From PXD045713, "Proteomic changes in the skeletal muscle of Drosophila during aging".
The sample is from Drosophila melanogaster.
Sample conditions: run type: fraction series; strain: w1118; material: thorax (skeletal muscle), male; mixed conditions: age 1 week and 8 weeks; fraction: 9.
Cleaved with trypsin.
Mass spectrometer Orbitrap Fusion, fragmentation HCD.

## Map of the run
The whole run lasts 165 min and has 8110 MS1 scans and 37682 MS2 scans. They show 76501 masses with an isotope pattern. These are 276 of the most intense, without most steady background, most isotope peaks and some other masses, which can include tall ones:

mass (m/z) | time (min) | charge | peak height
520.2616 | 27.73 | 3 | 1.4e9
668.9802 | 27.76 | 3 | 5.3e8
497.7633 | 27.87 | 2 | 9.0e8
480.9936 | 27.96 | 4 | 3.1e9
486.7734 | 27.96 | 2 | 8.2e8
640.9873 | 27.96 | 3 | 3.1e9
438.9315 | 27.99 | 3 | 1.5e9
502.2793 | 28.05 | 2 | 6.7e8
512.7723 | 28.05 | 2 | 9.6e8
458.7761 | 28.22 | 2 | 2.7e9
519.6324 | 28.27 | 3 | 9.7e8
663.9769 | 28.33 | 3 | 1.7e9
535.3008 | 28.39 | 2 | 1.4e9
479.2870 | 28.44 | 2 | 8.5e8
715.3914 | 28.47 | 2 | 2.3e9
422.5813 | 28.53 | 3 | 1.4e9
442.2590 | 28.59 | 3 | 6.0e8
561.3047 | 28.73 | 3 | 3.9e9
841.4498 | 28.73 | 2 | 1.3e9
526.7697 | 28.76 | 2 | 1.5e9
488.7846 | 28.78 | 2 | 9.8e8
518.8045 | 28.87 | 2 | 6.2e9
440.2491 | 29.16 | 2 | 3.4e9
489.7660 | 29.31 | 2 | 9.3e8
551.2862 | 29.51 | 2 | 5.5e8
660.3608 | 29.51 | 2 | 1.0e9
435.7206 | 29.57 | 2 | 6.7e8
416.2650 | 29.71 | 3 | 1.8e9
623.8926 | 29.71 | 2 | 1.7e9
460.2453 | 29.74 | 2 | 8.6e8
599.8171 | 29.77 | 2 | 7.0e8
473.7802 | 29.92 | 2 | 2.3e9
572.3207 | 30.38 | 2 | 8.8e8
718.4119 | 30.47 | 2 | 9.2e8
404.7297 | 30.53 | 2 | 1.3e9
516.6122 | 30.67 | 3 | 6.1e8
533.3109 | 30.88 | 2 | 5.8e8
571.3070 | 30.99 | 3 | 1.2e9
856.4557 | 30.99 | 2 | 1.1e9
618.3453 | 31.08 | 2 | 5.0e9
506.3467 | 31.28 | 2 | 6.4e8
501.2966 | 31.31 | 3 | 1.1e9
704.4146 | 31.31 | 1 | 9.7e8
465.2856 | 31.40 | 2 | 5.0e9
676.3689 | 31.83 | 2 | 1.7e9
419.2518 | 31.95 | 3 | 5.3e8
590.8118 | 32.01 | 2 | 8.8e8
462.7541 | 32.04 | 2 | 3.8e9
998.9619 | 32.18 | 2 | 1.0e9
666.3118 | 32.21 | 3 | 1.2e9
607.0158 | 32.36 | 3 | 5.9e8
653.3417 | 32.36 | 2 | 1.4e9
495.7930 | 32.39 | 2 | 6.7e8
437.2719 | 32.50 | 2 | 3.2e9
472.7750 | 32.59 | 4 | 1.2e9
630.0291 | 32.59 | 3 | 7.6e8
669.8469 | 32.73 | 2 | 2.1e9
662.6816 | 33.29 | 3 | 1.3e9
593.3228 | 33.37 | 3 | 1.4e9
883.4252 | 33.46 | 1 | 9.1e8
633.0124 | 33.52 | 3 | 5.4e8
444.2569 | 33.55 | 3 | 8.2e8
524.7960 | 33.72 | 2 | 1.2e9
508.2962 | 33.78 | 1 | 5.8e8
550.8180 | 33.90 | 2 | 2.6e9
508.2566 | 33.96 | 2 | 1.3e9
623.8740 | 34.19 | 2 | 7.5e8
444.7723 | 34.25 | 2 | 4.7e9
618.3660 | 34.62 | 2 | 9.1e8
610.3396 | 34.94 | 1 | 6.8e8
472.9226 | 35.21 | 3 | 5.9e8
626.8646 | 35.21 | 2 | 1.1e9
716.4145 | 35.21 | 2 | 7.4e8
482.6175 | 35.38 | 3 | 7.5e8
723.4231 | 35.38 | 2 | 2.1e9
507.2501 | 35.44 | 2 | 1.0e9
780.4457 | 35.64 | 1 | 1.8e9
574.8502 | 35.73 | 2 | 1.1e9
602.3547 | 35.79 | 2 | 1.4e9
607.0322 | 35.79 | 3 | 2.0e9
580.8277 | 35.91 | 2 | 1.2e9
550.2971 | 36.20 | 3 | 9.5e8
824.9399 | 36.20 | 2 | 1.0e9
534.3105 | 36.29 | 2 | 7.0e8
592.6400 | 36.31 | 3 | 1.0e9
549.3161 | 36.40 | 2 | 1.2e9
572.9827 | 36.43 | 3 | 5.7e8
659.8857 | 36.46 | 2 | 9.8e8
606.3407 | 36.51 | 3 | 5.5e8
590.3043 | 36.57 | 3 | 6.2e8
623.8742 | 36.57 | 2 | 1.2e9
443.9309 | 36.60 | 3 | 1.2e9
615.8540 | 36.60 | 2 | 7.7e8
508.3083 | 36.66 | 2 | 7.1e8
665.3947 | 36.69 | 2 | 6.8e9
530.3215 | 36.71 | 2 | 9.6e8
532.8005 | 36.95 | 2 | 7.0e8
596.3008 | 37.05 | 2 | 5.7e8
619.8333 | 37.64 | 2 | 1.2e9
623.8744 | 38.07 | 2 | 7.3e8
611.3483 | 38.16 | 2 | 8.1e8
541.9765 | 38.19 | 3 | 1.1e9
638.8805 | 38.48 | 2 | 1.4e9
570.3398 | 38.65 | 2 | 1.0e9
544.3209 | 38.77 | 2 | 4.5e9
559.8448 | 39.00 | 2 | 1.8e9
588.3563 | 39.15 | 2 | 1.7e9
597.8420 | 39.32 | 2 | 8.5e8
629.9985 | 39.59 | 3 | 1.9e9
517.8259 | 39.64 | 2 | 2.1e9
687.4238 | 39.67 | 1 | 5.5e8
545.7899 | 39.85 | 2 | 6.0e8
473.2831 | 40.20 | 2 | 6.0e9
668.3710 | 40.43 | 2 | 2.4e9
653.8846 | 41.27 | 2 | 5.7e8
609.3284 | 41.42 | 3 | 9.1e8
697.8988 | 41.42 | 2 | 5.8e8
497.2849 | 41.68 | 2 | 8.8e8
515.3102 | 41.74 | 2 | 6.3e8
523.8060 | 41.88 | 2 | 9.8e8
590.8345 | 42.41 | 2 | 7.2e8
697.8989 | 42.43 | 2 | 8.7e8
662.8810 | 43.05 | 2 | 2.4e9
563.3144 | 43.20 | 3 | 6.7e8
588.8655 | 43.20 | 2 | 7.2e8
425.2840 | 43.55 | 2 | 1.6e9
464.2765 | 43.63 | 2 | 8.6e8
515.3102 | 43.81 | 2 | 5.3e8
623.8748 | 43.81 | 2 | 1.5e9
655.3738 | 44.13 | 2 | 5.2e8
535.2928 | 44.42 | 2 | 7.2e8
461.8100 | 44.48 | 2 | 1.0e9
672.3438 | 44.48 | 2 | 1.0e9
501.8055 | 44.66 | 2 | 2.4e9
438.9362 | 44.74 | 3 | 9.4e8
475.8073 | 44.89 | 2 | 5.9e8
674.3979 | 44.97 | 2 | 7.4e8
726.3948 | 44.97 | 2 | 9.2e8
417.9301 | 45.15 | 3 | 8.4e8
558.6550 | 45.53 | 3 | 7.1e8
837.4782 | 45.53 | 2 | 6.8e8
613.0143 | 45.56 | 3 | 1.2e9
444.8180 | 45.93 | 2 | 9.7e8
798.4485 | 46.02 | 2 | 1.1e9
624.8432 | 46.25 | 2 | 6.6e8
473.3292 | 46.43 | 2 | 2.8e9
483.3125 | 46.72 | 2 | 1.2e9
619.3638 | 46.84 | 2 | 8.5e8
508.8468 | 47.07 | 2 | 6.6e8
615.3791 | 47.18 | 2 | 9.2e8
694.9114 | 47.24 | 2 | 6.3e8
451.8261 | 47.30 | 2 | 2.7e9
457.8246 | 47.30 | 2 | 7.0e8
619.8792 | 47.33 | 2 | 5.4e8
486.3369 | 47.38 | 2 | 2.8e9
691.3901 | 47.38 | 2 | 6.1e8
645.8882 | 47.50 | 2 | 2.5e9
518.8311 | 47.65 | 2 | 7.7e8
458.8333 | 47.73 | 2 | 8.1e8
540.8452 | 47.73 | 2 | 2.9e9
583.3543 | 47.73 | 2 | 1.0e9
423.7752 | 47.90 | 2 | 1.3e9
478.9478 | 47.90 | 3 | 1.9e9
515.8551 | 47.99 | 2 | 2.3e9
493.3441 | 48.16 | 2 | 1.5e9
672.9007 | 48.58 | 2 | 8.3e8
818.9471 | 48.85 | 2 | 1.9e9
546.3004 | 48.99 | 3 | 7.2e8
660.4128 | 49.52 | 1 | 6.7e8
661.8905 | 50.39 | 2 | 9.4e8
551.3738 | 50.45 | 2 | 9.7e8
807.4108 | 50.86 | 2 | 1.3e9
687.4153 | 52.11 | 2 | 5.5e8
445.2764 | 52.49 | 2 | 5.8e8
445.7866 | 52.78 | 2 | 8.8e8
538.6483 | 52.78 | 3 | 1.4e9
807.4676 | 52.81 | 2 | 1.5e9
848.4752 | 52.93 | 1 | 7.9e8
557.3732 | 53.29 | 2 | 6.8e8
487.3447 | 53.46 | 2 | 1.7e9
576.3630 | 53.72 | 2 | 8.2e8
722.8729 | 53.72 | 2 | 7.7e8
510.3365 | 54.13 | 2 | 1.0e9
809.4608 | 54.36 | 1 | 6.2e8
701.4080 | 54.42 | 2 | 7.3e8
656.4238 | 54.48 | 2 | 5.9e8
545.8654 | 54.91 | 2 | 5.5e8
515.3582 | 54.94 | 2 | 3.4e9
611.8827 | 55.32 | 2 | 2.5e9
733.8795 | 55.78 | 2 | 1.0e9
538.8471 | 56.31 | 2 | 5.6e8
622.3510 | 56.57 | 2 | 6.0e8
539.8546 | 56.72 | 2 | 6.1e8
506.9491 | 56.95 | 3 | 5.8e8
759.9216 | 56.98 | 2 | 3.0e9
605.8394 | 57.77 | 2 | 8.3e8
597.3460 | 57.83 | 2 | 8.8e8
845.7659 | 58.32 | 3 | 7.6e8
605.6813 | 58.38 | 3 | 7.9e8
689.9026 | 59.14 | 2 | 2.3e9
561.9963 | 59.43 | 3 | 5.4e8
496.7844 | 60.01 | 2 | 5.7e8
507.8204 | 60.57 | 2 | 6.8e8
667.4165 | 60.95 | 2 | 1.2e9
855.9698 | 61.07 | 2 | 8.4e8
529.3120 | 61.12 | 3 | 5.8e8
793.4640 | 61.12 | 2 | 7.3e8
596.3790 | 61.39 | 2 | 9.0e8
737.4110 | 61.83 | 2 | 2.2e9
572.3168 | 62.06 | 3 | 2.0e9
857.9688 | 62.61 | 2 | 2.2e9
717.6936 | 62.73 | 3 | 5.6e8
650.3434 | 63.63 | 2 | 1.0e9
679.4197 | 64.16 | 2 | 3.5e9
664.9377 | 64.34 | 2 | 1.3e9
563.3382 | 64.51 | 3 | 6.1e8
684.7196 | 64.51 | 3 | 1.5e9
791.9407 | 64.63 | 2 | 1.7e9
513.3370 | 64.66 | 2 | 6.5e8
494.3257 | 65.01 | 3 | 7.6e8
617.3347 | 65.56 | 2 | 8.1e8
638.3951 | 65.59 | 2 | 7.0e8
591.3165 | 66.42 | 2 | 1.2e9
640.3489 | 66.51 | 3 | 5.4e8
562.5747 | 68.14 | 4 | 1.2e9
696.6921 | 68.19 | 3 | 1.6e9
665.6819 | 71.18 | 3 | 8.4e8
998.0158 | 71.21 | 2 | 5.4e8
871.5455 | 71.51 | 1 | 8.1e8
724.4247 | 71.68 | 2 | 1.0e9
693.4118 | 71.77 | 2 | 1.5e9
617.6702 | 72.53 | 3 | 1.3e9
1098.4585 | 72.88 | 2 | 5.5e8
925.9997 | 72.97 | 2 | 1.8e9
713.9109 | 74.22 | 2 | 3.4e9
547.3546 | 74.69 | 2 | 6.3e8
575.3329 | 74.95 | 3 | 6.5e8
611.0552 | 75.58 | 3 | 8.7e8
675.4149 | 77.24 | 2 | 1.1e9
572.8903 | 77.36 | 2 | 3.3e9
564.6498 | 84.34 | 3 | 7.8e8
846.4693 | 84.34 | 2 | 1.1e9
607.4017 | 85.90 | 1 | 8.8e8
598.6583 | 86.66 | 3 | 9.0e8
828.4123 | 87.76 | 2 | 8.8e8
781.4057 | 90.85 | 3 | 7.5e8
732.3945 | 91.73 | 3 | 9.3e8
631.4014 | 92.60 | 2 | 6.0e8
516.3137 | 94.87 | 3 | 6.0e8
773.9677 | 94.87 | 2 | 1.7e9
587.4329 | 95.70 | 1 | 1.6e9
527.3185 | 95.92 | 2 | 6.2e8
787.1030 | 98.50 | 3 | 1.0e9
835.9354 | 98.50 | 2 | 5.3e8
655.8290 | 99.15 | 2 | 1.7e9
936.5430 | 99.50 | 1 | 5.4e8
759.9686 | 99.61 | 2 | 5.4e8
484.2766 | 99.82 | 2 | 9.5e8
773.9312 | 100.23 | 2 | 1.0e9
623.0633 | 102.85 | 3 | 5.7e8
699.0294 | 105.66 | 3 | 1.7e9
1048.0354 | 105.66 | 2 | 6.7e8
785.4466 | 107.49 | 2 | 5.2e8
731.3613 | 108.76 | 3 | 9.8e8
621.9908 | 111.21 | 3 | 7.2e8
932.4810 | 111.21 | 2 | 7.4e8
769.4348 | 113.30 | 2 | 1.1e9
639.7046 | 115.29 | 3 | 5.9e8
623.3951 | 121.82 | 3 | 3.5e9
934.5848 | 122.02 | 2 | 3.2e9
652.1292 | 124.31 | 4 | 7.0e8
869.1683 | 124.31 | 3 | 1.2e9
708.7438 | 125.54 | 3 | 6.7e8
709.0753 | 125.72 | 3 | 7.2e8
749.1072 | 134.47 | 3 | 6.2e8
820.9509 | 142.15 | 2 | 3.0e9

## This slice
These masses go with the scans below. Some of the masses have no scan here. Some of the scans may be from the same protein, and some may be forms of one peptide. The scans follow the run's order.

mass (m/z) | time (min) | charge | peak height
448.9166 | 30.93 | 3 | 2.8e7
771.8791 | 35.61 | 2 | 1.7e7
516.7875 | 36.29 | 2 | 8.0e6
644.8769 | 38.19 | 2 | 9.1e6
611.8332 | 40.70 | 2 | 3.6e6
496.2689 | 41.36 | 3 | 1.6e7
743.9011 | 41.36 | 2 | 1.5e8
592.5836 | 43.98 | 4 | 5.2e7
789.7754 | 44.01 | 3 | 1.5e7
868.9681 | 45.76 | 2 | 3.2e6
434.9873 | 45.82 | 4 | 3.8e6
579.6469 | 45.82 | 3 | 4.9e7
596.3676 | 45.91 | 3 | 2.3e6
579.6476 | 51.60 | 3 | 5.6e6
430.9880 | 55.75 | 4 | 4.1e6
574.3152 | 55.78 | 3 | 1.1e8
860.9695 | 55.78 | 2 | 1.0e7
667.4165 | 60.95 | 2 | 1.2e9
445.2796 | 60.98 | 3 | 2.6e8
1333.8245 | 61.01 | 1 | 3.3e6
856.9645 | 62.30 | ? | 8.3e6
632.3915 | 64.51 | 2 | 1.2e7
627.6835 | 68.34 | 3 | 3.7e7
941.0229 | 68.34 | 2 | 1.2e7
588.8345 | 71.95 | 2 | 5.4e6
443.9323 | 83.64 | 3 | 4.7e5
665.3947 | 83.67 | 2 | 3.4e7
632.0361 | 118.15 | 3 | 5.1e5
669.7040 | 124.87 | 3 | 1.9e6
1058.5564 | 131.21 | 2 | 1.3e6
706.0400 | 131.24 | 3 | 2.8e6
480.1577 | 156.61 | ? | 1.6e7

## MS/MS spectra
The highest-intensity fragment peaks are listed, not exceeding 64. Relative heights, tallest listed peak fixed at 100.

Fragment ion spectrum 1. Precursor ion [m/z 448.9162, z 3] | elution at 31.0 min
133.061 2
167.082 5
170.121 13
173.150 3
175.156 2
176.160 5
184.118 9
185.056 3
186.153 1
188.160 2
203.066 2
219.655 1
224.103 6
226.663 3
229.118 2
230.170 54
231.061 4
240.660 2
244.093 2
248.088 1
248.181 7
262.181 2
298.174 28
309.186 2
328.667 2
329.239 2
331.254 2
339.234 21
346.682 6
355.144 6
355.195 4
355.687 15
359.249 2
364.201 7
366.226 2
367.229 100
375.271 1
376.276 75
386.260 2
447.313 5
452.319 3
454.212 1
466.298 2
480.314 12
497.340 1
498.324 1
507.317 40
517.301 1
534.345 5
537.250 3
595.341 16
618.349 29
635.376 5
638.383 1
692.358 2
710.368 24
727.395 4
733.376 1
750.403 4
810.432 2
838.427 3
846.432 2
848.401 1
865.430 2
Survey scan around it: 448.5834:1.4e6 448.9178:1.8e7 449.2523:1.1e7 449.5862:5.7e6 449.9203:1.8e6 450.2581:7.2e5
First choice: (tmt)-HIDDQMK(tmt)
Certainty: 99%
Other possibilities: none
Protein: dynamin GTPase (Drp1, Q8IHG0)
Marked peaks:
184.118 b1++
203.066 int DD-CO
229.118 int ID
230.170 cleaved tag
231.061 int DD
240.660 b2++
244.093 int DQ
298.174 b3++
339.234 a1+
346.682 b4-H2O++
355.687 b4++
359.249 y1-NH3+
367.229 b1+
376.276 y1+
452.319 a2+
480.314 b2+
507.317 y2+
595.341 b3+
618.349 y3-NH3+
635.376 y3+
692.358 b4-H2O+
710.368 b4+
733.376 y4-NH3+
750.403 y4+
810.432 a5+
838.427 b5+
848.401 y5-NH3+
865.430 y5+

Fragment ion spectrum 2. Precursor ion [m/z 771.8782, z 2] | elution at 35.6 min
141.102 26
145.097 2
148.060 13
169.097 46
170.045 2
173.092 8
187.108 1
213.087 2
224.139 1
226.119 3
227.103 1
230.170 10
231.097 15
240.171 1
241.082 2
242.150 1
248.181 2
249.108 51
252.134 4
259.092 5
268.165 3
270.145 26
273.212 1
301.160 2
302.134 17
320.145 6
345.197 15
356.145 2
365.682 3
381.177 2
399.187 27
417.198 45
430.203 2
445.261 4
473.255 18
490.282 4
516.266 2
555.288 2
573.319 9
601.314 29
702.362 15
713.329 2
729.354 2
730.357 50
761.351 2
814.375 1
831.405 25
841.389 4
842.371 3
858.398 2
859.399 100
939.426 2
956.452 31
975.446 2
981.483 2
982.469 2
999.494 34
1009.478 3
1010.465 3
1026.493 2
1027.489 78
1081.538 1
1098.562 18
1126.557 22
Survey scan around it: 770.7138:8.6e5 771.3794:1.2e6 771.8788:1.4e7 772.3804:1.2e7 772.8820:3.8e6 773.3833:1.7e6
First choice: (tmt)-DQQEEPAVPATE
Certainty: 99%
Other possibilities: none
Protein: Translin (trsn, Q7JVK6)
Marked peaks:
141.102 int PA-CO
145.097 int AT-CO
148.060 y1+
169.097 int PA
173.092 int AT
227.103 int EP
230.170 cleaved tag
231.097 y2-H2O+
241.082 int EE-H2O
249.108 y2+
252.134 int PAT-H2O
259.092 int EE
268.165 int PAV
270.145 int PAT
302.134 y3-H2O+
320.145 y3+
345.197 b1+
356.145 int EEP
399.187 y4-H2O+
417.198 y4+
445.261 a2+
473.255 b2+
516.266 y5+
573.319 a3+
601.314 b3+
702.362 a4+
713.329 b4-NH3+
730.357 b4+
831.405 a5+
841.389 b5-H2O+
842.371 b5-NH3+
859.399 b5+
939.426 b6-NH3+
956.452 b6+
999.494 a7+
1009.478 b7-H2O+
1010.465 b7-NH3+
1027.489 b7+
1098.562 a8+
1126.557 b8+

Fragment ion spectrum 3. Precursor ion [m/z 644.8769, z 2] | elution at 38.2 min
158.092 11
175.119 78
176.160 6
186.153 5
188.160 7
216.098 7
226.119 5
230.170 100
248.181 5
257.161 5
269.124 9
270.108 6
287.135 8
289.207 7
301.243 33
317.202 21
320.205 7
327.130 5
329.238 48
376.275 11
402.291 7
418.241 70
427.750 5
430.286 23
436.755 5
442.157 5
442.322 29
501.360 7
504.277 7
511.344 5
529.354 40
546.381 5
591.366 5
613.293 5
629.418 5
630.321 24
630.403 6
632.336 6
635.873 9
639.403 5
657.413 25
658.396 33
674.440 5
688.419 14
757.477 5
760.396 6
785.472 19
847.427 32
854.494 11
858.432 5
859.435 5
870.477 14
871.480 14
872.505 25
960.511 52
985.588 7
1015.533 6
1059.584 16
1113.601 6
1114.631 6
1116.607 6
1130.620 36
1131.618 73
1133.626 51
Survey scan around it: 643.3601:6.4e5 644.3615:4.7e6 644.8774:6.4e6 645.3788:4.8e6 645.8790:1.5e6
First choice: (tmt)-VISQQSLER
Certainty: 99%
Other possibilities: none
Protein: Myosin heavy chain, muscle (Mhc, P05661)
Marked peaks:
158.092 y1-NH3+
175.119 y1+
216.098 int SQ
230.170 cleaved tag
287.135 y2-NH3+
301.243 a1+
329.238 b1+
442.322 b2+
501.360 a3+
504.277 y4+
511.344 b3-H2O+
529.354 b3+
629.418 a4+
632.336 y5+
635.873 precursor-H2O++
639.403 b4-H2O+
657.413 b4+
757.477 a5+
760.396 y6+
785.472 b5+
847.427 y7+
854.494 b6-H2O+
872.505 b6+
960.511 y8+
985.588 b7+
1114.631 b8+

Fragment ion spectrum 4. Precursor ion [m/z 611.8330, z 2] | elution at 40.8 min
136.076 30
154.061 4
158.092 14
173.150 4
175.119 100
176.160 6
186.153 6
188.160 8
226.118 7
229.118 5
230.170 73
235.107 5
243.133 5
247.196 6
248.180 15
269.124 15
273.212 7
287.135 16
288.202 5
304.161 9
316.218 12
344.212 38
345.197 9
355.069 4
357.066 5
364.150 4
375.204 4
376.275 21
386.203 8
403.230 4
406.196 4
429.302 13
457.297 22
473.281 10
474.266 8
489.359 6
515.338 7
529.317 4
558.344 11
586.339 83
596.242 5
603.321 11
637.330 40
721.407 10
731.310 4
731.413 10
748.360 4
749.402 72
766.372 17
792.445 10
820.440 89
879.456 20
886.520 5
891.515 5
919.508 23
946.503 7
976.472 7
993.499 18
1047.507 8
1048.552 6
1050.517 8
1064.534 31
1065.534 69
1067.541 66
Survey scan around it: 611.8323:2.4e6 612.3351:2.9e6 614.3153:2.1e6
First choice: (tmt)-NLEYAVER
Certainty: 99%
Other possibilities: none
Protein: EG:100G10.7 protein (Spg7, O76867)
Marked peaks:
136.076 immonium Y
158.092 y1-NH3+
175.119 y1+
229.118 int VE
230.170 cleaved tag
235.107 int YA
243.133 int LE
287.135 y2-NH3+
304.161 y2+
316.218 a1+
344.212 b1+
364.150 int EYA
386.203 y3-NH3+
403.230 y3+
406.196 int LEY
429.302 a2+
457.297 b2+
474.266 y4+
558.344 a3+
586.339 b3+
603.321 precursor-NH3++
637.330 y5+
721.407 a4+
748.360 y6-H2O+
749.402 b4+
766.372 y6+
792.445 a5+
820.440 b5+
879.456 y7+
891.515 a6+
919.508 b6+
1048.552 b7+

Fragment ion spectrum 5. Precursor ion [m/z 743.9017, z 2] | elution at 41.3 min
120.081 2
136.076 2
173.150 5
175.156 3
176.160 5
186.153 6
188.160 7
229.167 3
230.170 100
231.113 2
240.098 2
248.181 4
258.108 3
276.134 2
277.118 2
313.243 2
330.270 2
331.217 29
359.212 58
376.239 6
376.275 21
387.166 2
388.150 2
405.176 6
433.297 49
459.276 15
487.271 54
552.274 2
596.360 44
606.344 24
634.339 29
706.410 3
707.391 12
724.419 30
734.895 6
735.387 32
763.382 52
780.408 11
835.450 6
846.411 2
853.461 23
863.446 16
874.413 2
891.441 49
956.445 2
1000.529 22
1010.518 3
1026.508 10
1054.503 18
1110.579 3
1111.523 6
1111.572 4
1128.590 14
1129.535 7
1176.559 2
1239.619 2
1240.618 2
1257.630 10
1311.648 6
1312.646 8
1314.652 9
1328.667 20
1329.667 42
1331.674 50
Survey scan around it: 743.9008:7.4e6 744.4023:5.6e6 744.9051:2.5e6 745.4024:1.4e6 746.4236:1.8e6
First choice: (tmt)-EQFEQYGK(tmt)
Certainty: 99%
Other possibilities: none
Protein: Syncrip, isoform J (Syp, A0A0B4KHT5)
Marked peaks:
120.081 immonium F
136.076 immonium Y
230.170 cleaved tag
240.098 int EQ-H2O
258.108 int EQ
276.134 int QF
277.118 int FE
331.217 a1+
359.212 b1+
376.275 y1+
387.166 int QFE-H2O
405.176 int QFE
433.297 y2+
459.276 a2+
487.271 b2+
596.360 y3+
606.344 a3+
634.339 b3+
706.410 y4-H2O+
707.391 y4-NH3+
724.419 y4+
734.895 precursor-H2O++
735.387 precursor-NH3++
763.382 b4+
835.450 y5-H2O+
853.461 y5+
863.446 a5+
874.413 b5-NH3+
891.441 b5+
1000.529 y6+
1026.508 a6+
1054.503 b6+
1110.579 y7-H2O+
1111.523 b7+
1111.572 y7-NH3+
1128.590 y7+

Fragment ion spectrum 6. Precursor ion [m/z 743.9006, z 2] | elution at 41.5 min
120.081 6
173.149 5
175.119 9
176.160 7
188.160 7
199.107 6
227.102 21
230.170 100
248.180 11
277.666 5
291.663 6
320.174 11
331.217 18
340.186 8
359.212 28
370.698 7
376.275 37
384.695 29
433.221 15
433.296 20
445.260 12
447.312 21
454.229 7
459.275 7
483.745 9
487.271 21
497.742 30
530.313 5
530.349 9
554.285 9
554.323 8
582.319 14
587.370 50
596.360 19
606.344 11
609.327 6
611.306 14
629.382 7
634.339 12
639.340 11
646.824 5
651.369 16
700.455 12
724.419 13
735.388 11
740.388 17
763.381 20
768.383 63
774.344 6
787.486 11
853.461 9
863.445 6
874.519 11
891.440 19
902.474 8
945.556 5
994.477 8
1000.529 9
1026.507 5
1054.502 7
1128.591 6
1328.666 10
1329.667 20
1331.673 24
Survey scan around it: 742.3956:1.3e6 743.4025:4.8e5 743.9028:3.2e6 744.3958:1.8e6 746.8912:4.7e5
The same precursor as scan 5 and at about the same time. Recurring here: scan 5's b6+, y1+, y2+, y3+, y4+, y5+, y6+ and y7+.
First choice: (tmt)-EQFEQYGK(tmt)
Certainty: 99%
Other possibilities: none
Protein: Syncrip, isoform J (Syp, A0A0B4KHT5)
Marked peaks:
120.081 immonium F
230.170 cleaved tag
331.217 a1+
359.212 b1+
376.275 y1+
433.296 y2+
459.275 a2+
487.271 b2+
596.360 y3+
606.344 a3+
634.339 b3+
724.419 y4+
735.388 precursor-NH3++
763.381 b4+
853.461 y5+
863.445 a5+
891.440 b5+
1000.529 y6+
1026.507 a6+
1054.502 b6+
1128.591 y7+

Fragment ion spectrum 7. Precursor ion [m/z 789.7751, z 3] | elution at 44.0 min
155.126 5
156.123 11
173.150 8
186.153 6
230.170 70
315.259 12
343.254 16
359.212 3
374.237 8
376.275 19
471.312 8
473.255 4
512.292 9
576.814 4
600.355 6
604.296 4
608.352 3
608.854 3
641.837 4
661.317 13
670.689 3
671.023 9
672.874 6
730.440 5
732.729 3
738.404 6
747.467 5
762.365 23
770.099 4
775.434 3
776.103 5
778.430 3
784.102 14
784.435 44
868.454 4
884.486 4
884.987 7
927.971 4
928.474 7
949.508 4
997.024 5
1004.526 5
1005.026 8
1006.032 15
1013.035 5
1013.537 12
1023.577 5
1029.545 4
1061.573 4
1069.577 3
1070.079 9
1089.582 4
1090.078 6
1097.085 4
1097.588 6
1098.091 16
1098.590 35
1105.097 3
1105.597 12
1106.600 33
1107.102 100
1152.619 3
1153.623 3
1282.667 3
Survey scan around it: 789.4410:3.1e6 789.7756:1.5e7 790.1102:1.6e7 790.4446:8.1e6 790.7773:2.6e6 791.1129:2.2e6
First choice: (tmt)-IQEK(tmt)EEEFENTRK(tmt)
Certainty: 99%
Other possibilities: none
Protein: Myosin heavy chain, muscle (Mhc, P05661)
Marked peaks:
230.170 cleaved tag
315.259 a1+
343.254 b1+
374.237 y4++
376.275 y1+
471.312 b2+
512.292 y6++
576.814 y7++
600.355 b3+
608.352 b6++
608.854 b6++ 13C
672.874 b7++
730.440 y4-NH3+
747.467 y4+
784.102 precursor-NH3+++
884.486 y10++
884.987 y10++ 13C
1004.526 y12-NH3++
1005.026 y12-NH3++ 13C
1013.035 y12++
1023.577 y6+
1152.619 y7+
1153.623 y7+ 13C

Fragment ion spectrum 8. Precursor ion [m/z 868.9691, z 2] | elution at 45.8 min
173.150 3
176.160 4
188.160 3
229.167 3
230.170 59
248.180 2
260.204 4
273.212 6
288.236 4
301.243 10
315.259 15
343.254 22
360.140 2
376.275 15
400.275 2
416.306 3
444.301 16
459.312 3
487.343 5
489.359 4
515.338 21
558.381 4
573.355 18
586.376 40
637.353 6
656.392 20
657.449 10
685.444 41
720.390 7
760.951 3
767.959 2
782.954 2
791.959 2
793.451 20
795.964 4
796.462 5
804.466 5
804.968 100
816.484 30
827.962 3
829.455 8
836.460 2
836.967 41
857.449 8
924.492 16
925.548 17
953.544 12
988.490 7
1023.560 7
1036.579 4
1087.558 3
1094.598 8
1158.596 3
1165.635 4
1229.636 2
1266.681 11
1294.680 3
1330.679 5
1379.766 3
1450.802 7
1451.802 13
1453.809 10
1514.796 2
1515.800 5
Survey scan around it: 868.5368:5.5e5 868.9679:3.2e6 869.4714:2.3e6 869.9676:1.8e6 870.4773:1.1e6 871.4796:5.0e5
First choice: (tmt)-ITAAVMHM(ox)GGM(ox)K(tmt)
Certainty: 99%
Other possibilities: none
Protein: Myosin heavy chain, muscle (Mhc, P05661)
Marked peaks:
230.170 cleaved tag
315.259 a1+
343.254 b1+
376.275 y1+
416.306 a2+
444.301 b2+
459.312 y2-CH4SO+
487.343 a3+
515.338 b3+
558.381 a4+
573.355 y4-CH4SO+
586.376 b4+
637.353 y4+
657.449 a5+
685.444 b5+
720.390 y5-CH4SO+
816.484 b6+
836.967 precursor-CH4SO++
857.449 y6-CH4SO+
925.548 a7+
953.544 b7+
988.490 y7-CH4SO+
1036.579 b8-CH4SO+
1087.558 y8-CH4SO+
1158.596 y9-CH4SO+
1229.636 y10-CH4SO+
1330.679 y11-CH4SO+

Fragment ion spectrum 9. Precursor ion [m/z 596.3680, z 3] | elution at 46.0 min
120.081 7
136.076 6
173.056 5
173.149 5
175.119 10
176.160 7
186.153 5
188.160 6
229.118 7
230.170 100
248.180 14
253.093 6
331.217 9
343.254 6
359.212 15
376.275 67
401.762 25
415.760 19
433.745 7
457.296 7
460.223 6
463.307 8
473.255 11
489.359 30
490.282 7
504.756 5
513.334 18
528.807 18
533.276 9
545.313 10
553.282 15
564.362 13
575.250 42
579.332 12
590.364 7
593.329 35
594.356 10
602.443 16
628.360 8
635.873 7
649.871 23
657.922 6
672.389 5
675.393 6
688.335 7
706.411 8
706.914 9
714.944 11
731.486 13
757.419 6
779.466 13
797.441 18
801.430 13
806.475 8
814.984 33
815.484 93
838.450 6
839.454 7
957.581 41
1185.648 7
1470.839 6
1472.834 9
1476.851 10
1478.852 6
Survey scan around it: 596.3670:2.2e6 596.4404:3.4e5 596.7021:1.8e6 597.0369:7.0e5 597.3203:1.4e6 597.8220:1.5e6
First choice: (tmt)-ENK(tmt)PEEIIK(tmt)
Certainty: 99%
Other possibilities: none
Protein: Methyltransferase HEMK2 (HemK2, Q9VQF8)
Marked peaks:
230.170 cleaved tag
331.217 a1+
359.212 b1+
376.275 y1+
415.760 b3++
473.255 b2+
489.359 y2+
528.807 b5++
590.364 precursor-H2O+++
593.329 b6++
602.443 y3+
649.871 b7++
657.922 y7++
706.411 b8++
706.914 b8++ 13C
714.944 y8++
731.486 y4+
957.581 y6+
1185.648 b6+

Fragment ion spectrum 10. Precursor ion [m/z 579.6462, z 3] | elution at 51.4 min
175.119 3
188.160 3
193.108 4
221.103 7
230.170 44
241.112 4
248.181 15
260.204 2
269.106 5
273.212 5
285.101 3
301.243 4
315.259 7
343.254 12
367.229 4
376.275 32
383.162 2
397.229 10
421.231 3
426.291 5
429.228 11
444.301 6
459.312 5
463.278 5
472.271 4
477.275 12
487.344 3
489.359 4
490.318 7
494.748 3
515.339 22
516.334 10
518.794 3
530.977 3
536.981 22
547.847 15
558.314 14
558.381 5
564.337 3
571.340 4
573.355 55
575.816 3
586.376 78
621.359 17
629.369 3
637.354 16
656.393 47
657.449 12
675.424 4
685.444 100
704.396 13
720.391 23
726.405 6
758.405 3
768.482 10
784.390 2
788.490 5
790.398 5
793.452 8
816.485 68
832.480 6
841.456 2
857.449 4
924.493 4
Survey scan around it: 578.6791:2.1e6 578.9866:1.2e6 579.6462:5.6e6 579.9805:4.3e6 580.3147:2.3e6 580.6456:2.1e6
The same neutral mass as scan 8, at another charge, but 6 min later. The peaks in common include that scan's b1+, b2+, b3+, b4+, b5+, b6+, y1+ and y4+.
First choice: (tmt)-ITAAVMHM(ox)GGM(ox)K(tmt)
Certainty: 98%
Other possibilities: none
Protein: Myosin heavy chain, muscle (Mhc, P05661)
Marked peaks:
230.170 cleaved tag
241.112 int MH-CO
269.106 int MH
285.101 int HM(ox)
315.259 a1+
343.254 b1+
376.275 y1+
426.291 b2-H2O+
444.301 b2+
459.312 y2-CH4SO+
477.275 b7++
487.344 a3+
515.339 b3+
516.334 y3-CH4SO+
558.314 precursor-CH4SO+++
558.381 a4+
573.355 y4-CH4SO+
586.376 b4+
637.354 y4+
657.449 a5+
685.444 b5+
720.391 y5-CH4SO+
784.390 y5+
788.490 a6+
816.485 b6+
857.449 y6-CH4SO+

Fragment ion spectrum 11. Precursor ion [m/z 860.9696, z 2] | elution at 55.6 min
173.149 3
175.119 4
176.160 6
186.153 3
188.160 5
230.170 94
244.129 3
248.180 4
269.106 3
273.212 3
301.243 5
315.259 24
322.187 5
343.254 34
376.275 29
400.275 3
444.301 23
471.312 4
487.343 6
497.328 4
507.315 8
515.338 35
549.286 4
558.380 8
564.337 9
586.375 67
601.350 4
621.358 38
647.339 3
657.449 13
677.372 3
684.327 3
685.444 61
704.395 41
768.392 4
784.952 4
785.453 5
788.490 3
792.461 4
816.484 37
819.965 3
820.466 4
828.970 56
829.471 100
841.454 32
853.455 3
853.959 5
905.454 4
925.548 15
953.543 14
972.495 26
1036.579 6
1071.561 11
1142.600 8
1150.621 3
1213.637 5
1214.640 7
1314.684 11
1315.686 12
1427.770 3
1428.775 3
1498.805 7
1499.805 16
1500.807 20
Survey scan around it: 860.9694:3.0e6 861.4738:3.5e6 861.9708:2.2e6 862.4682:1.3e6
Compared with scan 10, this peptide measures about 15.99 Da lighter. Recurring here: scan 10's b1+, b2+, b3+, b4+, b5+, b6+ and y1+. Shifted by that mass: that scan's y4+ to 621.358, y5+ to 768.392.
First choice: (tmt)-ITAAVMHM(ox)GGMK(tmt)
Certainty: 99%
Other possibilities: none
Protein: Myosin heavy chain, muscle (Mhc, P05661)
Marked peaks:
230.170 cleaved tag
244.129 int TAA
269.106 int MH
315.259 a1+
343.254 b1+
376.275 y1+
444.301 b2+
487.343 a3+
497.328 b3-H2O+
507.315 y2+
515.338 b3+
558.380 a4+
564.337 y3+
586.375 b4+
621.358 y4+
657.449 a5+
685.444 b5+
704.395 y5-CH4SO+
768.392 y5+
788.490 a6+
816.484 b6+
828.970 precursor-CH4SO++
829.471 precursor-CH4SO++ 13C
841.454 y6-CH4SO+
905.454 y6+
925.548 a7+
953.543 b7+
972.495 y7-CH4SO+
1036.579 b8-CH4SO+
1071.561 y8-CH4SO+
1142.600 y9-CH4SO+
1150.621 b10-CH4SO+
1213.637 y10-CH4SO+
1214.640 y10-CH4SO+ 13C
1314.684 y11-CH4SO+
1315.686 y11-CH4SO+ 13C

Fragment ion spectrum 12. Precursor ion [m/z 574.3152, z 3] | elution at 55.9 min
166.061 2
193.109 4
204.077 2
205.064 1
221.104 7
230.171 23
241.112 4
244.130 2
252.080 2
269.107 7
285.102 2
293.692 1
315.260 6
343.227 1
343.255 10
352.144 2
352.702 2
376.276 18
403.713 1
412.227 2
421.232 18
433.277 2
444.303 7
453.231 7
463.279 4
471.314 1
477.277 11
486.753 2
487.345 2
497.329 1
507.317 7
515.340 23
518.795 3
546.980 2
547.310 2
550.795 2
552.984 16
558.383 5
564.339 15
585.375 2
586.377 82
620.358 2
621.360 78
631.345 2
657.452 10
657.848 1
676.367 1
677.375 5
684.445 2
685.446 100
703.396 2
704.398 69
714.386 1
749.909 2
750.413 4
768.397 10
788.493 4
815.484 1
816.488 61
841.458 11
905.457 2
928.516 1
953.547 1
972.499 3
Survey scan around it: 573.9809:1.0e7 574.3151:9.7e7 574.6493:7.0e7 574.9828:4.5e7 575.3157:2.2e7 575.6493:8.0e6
Same neutral mass as scan 11, in a different charge state and at about the same time. Shared peaks include scan 11's b6+, b7+, y1+, y2+, y3+, y4+, y5+ and y6+.
First choice: (tmt)-ITAAVMHM(ox)GGMK(tmt)
Certainty: 99%
Other possibilities: none
Protein: Myosin heavy chain, muscle (Mhc, P05661)
Marked peaks:
205.064 int M(ox)G
230.171 cleaved tag
241.112 int MH-CO
244.130 int TAA
269.107 int MH
285.102 int HM(ox)
315.260 a1+
343.255 b1+
376.276 y1+
421.232 y6-CH4SO++
444.303 b2+
453.231 y6++
477.277 b7++
487.345 a3+
497.329 b3-H2O+
507.317 y2+
515.340 b3+
547.310 y3-NH3+
550.795 b8++
552.984 precursor-CH4SO+++
558.383 a4+
564.339 y3+
586.377 b4+
621.360 y4+
657.452 a5+
685.446 b5+
704.398 y5-CH4SO+
768.397 y5+
788.493 a6+
816.488 b6+
841.458 y6-CH4SO+
905.457 y6+
953.547 b7+
972.499 y7-CH4SO+

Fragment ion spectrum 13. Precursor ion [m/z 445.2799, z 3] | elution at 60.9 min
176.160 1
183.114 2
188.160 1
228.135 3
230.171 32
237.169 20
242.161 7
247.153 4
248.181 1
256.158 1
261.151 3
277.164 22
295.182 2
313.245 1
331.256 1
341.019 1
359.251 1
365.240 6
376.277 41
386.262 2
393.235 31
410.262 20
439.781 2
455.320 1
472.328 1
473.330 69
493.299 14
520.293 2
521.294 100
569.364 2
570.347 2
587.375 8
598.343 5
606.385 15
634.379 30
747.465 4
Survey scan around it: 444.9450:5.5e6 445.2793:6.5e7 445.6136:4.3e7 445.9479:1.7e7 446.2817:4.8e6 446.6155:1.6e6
First choice: (tmt)-YQILNPK(tmt)
Certainty: 99%
Other possibilities: none
Protein: a variant or close relative of Myosin heavy chain, muscle (Mhc, P05661)
Marked peaks:
228.135 int LN
230.171 cleaved tag
237.169 y2++
359.251 y1-NH3+
365.240 a1+
376.277 y1+
393.235 b1+
455.320 y2-H2O+
473.330 y2+
493.299 a2+
521.294 b2+
569.364 y3-H2O+
570.347 y3-NH3+
587.375 y3+
606.385 a3+
634.379 b3+
747.465 b4+

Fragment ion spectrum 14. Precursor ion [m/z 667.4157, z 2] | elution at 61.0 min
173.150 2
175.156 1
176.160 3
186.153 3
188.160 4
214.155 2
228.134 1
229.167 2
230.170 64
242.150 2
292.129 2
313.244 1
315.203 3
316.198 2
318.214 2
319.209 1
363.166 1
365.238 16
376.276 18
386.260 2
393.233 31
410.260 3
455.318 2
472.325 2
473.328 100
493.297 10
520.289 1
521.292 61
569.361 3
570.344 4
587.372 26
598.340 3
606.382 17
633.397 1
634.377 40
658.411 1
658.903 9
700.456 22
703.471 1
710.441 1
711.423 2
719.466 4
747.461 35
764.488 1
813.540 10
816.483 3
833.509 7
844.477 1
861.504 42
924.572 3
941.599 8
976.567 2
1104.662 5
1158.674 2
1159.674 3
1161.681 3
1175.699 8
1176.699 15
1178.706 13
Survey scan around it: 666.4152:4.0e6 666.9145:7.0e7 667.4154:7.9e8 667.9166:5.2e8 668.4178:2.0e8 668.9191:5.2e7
The same neutral mass as scan 13, at another charge and at about the same time. Shared peaks include scan 13's b1+, b2+, b3+, b4+, y1+, y2+ and y3+.
First choice: (tmt)-YQILNPK(tmt)
Certainty: 99%
Other possibilities: none
Protein: a variant or close relative of Myosin heavy chain, muscle (Mhc, P05661)
Marked peaks:
214.155 int QI-CO
228.134 int LN
230.170 cleaved tag
242.150 int QI
365.238 a1+
376.276 y1+
393.233 b1+
455.318 y2-H2O+
473.328 y2+
493.297 a2+
521.292 b2+
569.361 y3-H2O+
570.344 y3-NH3+
587.372 y3+
606.382 a3+
634.377 b3+
658.411 precursor-H2O++
658.903 precursor-NH3++
700.456 y4+
719.466 a4+
747.461 b4+
813.540 y5+
833.509 a5+
844.477 b5-NH3+
861.504 b5+
924.572 y6-NH3+
941.599 y6+

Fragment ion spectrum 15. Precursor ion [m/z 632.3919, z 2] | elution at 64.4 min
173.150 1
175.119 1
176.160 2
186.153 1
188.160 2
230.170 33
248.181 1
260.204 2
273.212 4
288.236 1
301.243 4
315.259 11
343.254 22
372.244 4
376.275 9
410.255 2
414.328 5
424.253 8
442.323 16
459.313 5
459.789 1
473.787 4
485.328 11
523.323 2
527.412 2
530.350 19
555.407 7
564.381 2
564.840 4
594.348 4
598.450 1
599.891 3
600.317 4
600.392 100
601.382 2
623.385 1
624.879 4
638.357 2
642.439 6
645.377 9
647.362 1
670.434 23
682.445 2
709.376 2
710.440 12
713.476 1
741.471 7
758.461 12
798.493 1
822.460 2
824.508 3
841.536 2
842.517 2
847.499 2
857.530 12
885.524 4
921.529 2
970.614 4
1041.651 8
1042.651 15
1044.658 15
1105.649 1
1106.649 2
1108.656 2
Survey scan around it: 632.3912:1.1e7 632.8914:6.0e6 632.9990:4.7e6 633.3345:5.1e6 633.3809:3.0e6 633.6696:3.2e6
First choice: (tmt)-LVLDAM(ox)K(tmt)
Certainty: 99%
Other possibilities: none
Protein: Probable cytochrome P450 9f2 (Cyp9f2, Q9VG82)
Marked peaks:
230.170 cleaved tag
315.259 a1+
343.254 b1+
376.275 y1+
414.328 a2+
442.323 b2+
459.313 y2-CH4SO+
527.412 a3+
530.350 y3-CH4SO+
555.407 b3+
594.348 y3+
600.392 precursor-CH4SO++
623.385 precursor-H2O++
642.439 a4+
645.377 y4-CH4SO+
670.434 b4+
709.376 y4+
713.476 a5+
741.471 b5+
758.461 y5-CH4SO+
822.460 y5+
824.508 b6-CH4SO+
857.530 y6-CH4SO+
921.529 y6+

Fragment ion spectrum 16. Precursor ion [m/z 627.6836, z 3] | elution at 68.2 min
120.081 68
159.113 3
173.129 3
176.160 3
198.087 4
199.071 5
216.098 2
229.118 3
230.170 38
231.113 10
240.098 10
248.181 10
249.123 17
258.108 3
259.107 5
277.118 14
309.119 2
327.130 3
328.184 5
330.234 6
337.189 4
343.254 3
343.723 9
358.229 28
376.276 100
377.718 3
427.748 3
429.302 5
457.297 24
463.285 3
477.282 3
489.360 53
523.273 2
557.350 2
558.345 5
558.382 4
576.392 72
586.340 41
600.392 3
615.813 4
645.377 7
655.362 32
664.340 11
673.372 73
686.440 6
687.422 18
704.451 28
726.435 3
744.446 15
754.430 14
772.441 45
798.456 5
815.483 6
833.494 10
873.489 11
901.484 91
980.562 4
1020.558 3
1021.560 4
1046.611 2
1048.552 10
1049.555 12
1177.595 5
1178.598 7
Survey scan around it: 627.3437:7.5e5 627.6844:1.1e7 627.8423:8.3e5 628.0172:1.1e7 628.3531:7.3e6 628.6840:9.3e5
First choice: (tmt)-QVESVEFEQSLK(tmt)
Certainty: 99%
Other possibilities: none
Protein: EG:100G10.7 protein (Spg7, O76867)
Marked peaks:
120.081 immonium F
198.087 int QS-H2O
216.098 int QS
229.118 int VE
230.170 cleaved tag
240.098 int EQ-H2O
249.123 int EF-CO
258.108 int EQ
259.107 int EF-H2O
277.118 int EF
330.234 a1+
343.723 y4-H2O++
358.229 b1+
376.276 y1+
429.302 a2+
457.297 b2+
489.360 y2+
558.345 a3+
558.382 y3-H2O+
576.392 y3+
586.340 b3+
645.377 a4+
655.362 b4-H2O+
673.372 b4+
686.440 y4-H2O+
687.422 y4-NH3+
704.451 y4+
744.446 a5+
754.430 b5-H2O+
772.441 b5+
815.483 y5-H2O+
833.494 y5+
873.489 a6+
901.484 b6+
980.562 y6+
1020.558 a7+
1021.560 a7+ 13C
1048.552 b7+
1049.555 b7+ 13C
1177.595 b8+
1178.598 b8+ 13C

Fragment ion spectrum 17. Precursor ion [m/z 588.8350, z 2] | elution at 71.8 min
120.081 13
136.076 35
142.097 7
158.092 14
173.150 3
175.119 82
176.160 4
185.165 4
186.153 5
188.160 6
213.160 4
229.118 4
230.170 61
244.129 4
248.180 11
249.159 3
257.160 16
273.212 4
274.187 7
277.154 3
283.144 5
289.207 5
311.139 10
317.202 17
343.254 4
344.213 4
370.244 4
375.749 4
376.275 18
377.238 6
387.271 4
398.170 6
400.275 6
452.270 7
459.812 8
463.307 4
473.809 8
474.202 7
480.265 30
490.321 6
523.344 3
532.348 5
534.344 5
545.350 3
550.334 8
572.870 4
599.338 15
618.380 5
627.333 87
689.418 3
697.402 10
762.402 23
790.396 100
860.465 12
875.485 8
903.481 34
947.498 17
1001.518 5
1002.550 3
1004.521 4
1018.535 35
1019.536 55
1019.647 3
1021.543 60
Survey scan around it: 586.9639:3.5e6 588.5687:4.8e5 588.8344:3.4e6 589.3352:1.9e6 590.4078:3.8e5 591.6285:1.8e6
First choice: (tmt)-SYFYIVR
Certainty: 99%
Other possibilities: none
Protein: dynamin GTPase (Drp1, Q8IHG0)
Marked peaks:
120.081 immonium F
136.076 immonium Y
158.092 y1-NH3+
175.119 y1+
185.165 int IV-CO
213.160 int IV
230.170 cleaved tag
249.159 int YI-CO
257.160 y2-NH3+
274.187 y2+
277.154 int YI
283.144 int YF-CO
289.207 a1+
311.139 int YF
317.202 b1+
370.244 y3-NH3+
387.271 y3+
452.270 a2+
474.202 int YFY
480.265 b2+
550.334 y4+
599.338 a3+
627.333 b3+
697.402 y5+
762.402 a4+
790.396 b4+
860.465 y6+
875.485 a5+
903.481 b5+
1002.550 b6+

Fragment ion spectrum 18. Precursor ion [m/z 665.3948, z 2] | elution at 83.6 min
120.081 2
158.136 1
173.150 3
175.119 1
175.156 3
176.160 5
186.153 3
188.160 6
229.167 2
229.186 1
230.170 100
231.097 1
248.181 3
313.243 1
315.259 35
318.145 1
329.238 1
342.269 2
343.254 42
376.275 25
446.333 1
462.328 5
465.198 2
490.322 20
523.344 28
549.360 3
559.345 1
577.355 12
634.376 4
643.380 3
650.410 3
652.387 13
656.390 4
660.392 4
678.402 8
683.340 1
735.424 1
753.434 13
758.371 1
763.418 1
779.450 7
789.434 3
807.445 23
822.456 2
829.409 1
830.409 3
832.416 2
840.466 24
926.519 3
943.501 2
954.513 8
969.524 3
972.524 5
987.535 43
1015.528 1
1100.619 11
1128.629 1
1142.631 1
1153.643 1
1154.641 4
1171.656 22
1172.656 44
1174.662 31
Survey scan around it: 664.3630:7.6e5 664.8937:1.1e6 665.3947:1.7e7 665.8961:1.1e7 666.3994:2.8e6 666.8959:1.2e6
First choice: (tmt)-IFSTEFK(tmt)
Certainty: 99%
Other possibilities: none
Protein: Dual specificity mitogen-activated protein kinase kinase dSOR1 (Dsor1, Q24324)
Marked peaks:
120.081 immonium F
230.170 cleaved tag
231.097 int TE
315.259 a1+
343.254 b1+
376.275 y1+
462.328 a2+
465.198 int FSTE
490.322 b2+
523.344 y2+
549.360 a3+
559.345 b3-H2O+
577.355 b3+
634.376 y3-H2O+
650.410 a4+
652.387 y3+
656.390 precursor-H2O++
660.392 b4-H2O+
678.402 b4+
735.424 y4-H2O+
753.434 y4+
779.450 a5+
789.434 b5-H2O+
807.445 b5+
822.456 y5-H2O+
840.466 y5+
926.519 a6+
954.513 b6+
969.524 y6-H2O+
987.535 y6+

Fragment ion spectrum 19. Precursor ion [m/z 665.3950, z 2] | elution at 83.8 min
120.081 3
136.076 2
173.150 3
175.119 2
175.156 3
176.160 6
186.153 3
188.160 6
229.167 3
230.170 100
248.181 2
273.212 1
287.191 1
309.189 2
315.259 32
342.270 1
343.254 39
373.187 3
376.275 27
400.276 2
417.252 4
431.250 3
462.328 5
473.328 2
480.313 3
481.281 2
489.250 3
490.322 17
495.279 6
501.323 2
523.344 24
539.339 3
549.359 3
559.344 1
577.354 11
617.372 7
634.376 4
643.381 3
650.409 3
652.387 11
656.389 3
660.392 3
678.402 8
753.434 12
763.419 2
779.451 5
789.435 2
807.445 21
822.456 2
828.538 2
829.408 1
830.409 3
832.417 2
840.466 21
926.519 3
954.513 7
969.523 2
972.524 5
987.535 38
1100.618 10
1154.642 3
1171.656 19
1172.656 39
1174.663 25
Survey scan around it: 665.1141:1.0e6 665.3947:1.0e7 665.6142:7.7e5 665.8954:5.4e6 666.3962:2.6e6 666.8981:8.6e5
Same precursor as scan 18 and at about the same time. Recurring here: scan 18's b5+, b6+, y1+, y2+, y3+, y4+, y5+ and y6+.
First choice: (tmt)-IFSTEFK(tmt)
Certainty: 99%
Other possibilities: none
Protein: Dual specificity mitogen-activated protein kinase kinase dSOR1 (Dsor1, Q24324)
Marked peaks:
120.081 immonium F
230.170 cleaved tag
315.259 a1+
343.254 b1+
376.275 y1+
462.328 a2+
490.322 b2+
523.344 y2+
549.359 a3+
559.344 b3-H2O+
577.354 b3+
634.376 y3-H2O+
650.409 a4+
652.387 y3+
656.389 precursor-H2O++
660.392 b4-H2O+
678.402 b4+
753.434 y4+
779.451 a5+
789.435 b5-H2O+
807.445 b5+
822.456 y5-H2O+
840.466 y5+
926.519 a6+
954.513 b6+
969.523 y6-H2O+
987.535 y6+

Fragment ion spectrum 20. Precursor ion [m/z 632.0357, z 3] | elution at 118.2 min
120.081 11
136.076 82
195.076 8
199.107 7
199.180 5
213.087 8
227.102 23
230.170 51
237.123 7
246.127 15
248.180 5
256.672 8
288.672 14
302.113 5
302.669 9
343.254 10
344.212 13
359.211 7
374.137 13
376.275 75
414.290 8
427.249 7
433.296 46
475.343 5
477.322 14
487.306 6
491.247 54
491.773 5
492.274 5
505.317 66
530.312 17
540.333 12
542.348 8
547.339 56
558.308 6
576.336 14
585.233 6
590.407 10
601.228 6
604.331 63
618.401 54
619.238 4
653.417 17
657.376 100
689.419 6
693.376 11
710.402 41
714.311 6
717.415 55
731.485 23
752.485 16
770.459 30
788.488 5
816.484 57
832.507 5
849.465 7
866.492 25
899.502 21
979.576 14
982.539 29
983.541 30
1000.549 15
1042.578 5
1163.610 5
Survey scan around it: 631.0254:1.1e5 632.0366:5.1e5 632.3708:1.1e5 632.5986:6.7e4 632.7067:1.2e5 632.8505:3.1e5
First choice: (tmt)-LAGADIETYLLEK(tmt)
Certainty: 99%
Other possibilities: none
Protein: Myosin heavy chain, muscle (Mhc, P05661)
Marked peaks:
136.076 immonium Y
230.170 cleaved tag
343.254 b1+
376.275 y1+
414.290 b2+
487.306 y2-H2O+
505.317 y2+
542.348 b4+
618.401 y3+
657.376 b5+
731.485 y4+
770.459 b6+
899.502 b7+
982.539 b8-H2O+
983.541 b8-H2O+ 13C
1000.549 b8+
1163.610 b9+

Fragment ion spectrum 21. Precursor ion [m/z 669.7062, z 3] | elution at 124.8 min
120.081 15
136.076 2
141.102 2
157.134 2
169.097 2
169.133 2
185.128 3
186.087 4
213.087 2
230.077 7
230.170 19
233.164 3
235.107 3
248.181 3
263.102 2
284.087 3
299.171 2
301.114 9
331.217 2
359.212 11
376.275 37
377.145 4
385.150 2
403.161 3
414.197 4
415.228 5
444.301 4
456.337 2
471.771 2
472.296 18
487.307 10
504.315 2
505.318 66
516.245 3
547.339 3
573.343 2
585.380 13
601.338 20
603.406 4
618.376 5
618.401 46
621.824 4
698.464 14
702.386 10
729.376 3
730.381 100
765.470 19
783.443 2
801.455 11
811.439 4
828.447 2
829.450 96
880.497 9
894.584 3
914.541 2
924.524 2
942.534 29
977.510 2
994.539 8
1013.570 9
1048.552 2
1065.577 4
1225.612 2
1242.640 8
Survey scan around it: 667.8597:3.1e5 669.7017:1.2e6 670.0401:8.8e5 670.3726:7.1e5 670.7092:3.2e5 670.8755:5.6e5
First choice: (tmt)-EIEEVLANDFLEK(tmt)
Certainty: 99%
Other possibilities: none
Protein: Protein DOP1 homolog (CG15099, A1ZBE8)
Marked peaks:
120.081 immonium F
157.134 int LA-CO
185.128 int LA
186.087 int AN
230.077 int ND
230.170 cleaved tag
235.107 int DF-CO
263.102 int DF
299.171 int LAN
301.114 int AND
331.217 a1+
359.212 b1+
376.275 y1+
377.145 int NDF
414.197 int LAND
444.301 a2+
472.296 b2+
487.307 y2-H2O+
505.318 y2+
573.343 a3+
601.338 b3+
618.401 y3+
702.386 a4+
730.381 b4+
765.470 y4+
801.455 a5+
811.439 b5-H2O+
829.450 b5+
880.497 y5+
914.541 a6+
924.524 b6-H2O+
942.534 b6+
977.510 y6-NH3+
994.539 y6+
1013.570 b7+
1048.552 y7-NH3+
1065.577 y7+
1225.612 b9-NH3+
1242.640 b9+

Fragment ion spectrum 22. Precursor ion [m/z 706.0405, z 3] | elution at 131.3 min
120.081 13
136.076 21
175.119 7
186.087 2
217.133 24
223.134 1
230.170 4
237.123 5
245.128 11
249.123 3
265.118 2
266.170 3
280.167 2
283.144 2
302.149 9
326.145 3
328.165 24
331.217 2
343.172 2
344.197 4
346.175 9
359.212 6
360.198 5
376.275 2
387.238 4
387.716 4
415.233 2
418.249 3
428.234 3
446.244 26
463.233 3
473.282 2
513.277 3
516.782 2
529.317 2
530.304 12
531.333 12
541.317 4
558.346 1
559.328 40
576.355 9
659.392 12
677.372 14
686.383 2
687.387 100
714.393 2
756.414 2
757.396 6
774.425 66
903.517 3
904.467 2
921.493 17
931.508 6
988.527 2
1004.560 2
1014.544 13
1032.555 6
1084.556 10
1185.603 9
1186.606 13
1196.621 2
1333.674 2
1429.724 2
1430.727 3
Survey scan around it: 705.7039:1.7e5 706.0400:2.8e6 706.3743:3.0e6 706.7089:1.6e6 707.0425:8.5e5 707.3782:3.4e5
First choice: (tmt)-ESIQPFTYFPFGLGQR
Certainty: 99%
Other possibilities: none
Protein: Probable cytochrome P450 9f2 (Cyp9f2, Q9VG82)
Marked peaks:
120.081 immonium F
136.076 immonium Y
175.119 y1+
186.087 int GQ
217.133 int PF-CO
230.170 cleaved tag
237.123 int TY-CO
245.128 int PF
249.123 int FT
265.118 int TY
302.149 int PFG
328.165 int PFT-H2O
331.217 a1+
343.172 y3-NH3+
346.175 int PFT
359.212 b1+
360.198 y3+
387.716 y7++
415.233 int PFGL
418.249 a2+
428.234 b2-H2O+
446.244 b2+
473.282 y4+
513.277 y5-NH3+
530.304 y5+
531.333 a3+
541.317 b3-H2O+
559.328 b3+
659.392 a4+
677.372 y6+
687.387 b4+
757.396 y7-NH3+
774.425 y7+
903.517 a6+
904.467 y8-NH3+
921.493 y8+
931.508 b6+
1004.560 a7+
1014.544 b7-H2O+
1032.555 b7+
1084.556 y9+
1185.603 y10+
1186.606 y10+ 13C
1429.724 y12+
1430.727 y12+ 13C

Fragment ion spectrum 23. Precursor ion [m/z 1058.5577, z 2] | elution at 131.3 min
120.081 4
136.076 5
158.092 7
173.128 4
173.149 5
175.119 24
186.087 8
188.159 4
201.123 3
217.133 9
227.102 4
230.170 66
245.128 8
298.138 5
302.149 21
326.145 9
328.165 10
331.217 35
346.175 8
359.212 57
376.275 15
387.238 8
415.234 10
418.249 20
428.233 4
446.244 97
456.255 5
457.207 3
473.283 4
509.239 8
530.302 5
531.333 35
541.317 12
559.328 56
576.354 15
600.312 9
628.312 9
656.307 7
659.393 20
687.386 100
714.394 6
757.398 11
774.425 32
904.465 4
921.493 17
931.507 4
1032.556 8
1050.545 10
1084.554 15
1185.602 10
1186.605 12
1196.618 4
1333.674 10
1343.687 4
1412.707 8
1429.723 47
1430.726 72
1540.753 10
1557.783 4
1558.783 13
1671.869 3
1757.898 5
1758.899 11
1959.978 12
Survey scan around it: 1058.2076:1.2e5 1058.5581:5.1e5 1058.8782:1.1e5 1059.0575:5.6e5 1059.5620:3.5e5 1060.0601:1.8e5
Same neutral mass as scan 22, at another charge and at about the same time. Shared peaks include that scan's y1+, y4+, y5+, y7+, y8+, y9+, y10+ and y12+.
First choice: (tmt)-ESIQPFTYFPFGLGQR
Certainty: 99%
Other possibilities: none
Protein: Probable cytochrome P450 9f2 (Cyp9f2, Q9VG82)
Marked peaks:
120.081 immonium F
136.076 immonium Y
158.092 y1-NH3+
173.128 int SI-CO
175.119 y1+
186.087 int GQ
201.123 int SI
217.133 int PF-CO
230.170 cleaved tag
245.128 int PF
302.149 int PFG
328.165 int PFT-H2O
331.217 a1+
346.175 int PFT
359.212 b1+
415.234 int PFGL
418.249 a2+
428.233 b2-H2O+
446.244 b2+
456.255 y4-NH3+
473.283 y4+
509.239 int PFTY
530.302 y5+
531.333 a3+
541.317 b3-H2O+
559.328 b3+
600.312 int PFGLGQ
656.307 int PFTYF
659.393 a4+
687.386 b4+
757.398 y7-NH3+
774.425 y7+
904.465 y8-NH3+
921.493 y8+
931.507 b6+
1032.556 b7+
1084.554 y9+
1185.602 y10+
1186.605 y10+ 13C
1412.707 y12-NH3+
1429.723 y12+
1430.726 y12+ 13C
1540.753 y13-NH3+
1557.783 y13+
1757.898 y15+

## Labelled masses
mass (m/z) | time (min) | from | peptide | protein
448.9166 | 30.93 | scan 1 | (tmt)-HIDDQMK(tmt) | Drp1
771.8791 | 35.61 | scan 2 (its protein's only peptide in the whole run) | (tmt)-DQQEEPAVPATE | trsn (rests on one peptide)
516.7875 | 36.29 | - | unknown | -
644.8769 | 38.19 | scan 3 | (tmt)-VISQQSLER | Mhc
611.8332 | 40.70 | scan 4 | (tmt)-NLEYAVER | Spg7
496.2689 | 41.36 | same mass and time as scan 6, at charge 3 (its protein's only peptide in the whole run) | (tmt)-EQFEQYGK(tmt) | Syp (rests on one peptide)
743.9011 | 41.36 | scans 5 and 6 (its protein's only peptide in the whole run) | (tmt)-EQFEQYGK(tmt) | Syp (rests on one peptide)
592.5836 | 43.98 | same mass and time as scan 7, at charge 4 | (tmt)-IQEK(tmt)EEEFENTRK(tmt) | Mhc
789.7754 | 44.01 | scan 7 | (tmt)-IQEK(tmt)EEEFENTRK(tmt) | Mhc
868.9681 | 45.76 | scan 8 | (tmt)-ITAAVMHM(ox)GGM(ox)K(tmt) | Mhc
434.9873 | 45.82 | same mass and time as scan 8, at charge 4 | (tmt)-ITAAVMHM(ox)GGM(ox)K(tmt) | Mhc
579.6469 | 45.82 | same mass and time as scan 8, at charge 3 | (tmt)-ITAAVMHM(ox)GGM(ox)K(tmt) | Mhc
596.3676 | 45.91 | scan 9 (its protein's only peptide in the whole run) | (tmt)-ENK(tmt)PEEIIK(tmt) | HemK2 (rests on one peptide)
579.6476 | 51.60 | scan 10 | (tmt)-ITAAVMHM(ox)GGM(ox)K(tmt) | Mhc
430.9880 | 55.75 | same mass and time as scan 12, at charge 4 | (tmt)-ITAAVMHM(ox)GGMK(tmt) | Mhc
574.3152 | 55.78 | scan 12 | (tmt)-ITAAVMHM(ox)GGMK(tmt) | Mhc
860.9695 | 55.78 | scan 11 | (tmt)-ITAAVMHM(ox)GGMK(tmt) | Mhc
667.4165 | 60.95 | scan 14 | (tmt)-YQILNPK(tmt) | a variant or close relative of Mhc
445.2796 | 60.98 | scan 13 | (tmt)-YQILNPK(tmt) | a variant or close relative of Mhc
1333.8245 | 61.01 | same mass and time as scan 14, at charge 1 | (tmt)-YQILNPK(tmt) | a variant or close relative of Mhc
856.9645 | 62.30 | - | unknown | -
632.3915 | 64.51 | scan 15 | (tmt)-LVLDAM(ox)K(tmt) | Cyp9f2
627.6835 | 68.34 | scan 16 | (tmt)-QVESVEFEQSLK(tmt) | Spg7
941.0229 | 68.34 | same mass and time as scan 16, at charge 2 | (tmt)-QVESVEFEQSLK(tmt) | Spg7
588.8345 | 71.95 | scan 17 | (tmt)-SYFYIVR | Drp1
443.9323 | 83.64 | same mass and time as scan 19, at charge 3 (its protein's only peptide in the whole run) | (tmt)-IFSTEFK(tmt) | Dsor1 (rests on one peptide)
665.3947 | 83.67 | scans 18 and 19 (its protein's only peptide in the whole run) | (tmt)-IFSTEFK(tmt) | Dsor1 (rests on one peptide)
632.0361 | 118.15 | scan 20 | (tmt)-LAGADIETYLLEK(tmt) | Mhc
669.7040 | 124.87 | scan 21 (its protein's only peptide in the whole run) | (tmt)-EIEEVLANDFLEK(tmt) | CG15099 (rests on one peptide)
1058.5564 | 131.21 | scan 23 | (tmt)-ESIQPFTYFPFGLGQR | Cyp9f2
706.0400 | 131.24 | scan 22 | (tmt)-ESIQPFTYFPFGLGQR | Cyp9f2
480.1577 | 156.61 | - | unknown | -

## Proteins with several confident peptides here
- Scans 1 and 17: 2 peptides of dynamin GTPase (Drp1, Q8IHG0). These scans cover residues 256-262 and 652-658 of its 735 residues.
- Scans 3, 7, 8, 10, 11, 12, 13, 14 and 20: 5 peptides of Myosin heavy chain, muscle (Mhc, P05661) or of its close relatives.
- Scans 4 and 16: 2 peptides of EG:100G10.7 protein (Spg7, O76867). These scans cover residues 578-585 and 797-808 of its 819 residues.
- Scans 15, 22 and 23: 2 peptides of Probable cytochrome P450 9f2 (Cyp9f2, Q9VG82). These scans cover residues 260-266 and 443-458 of its 516 residues.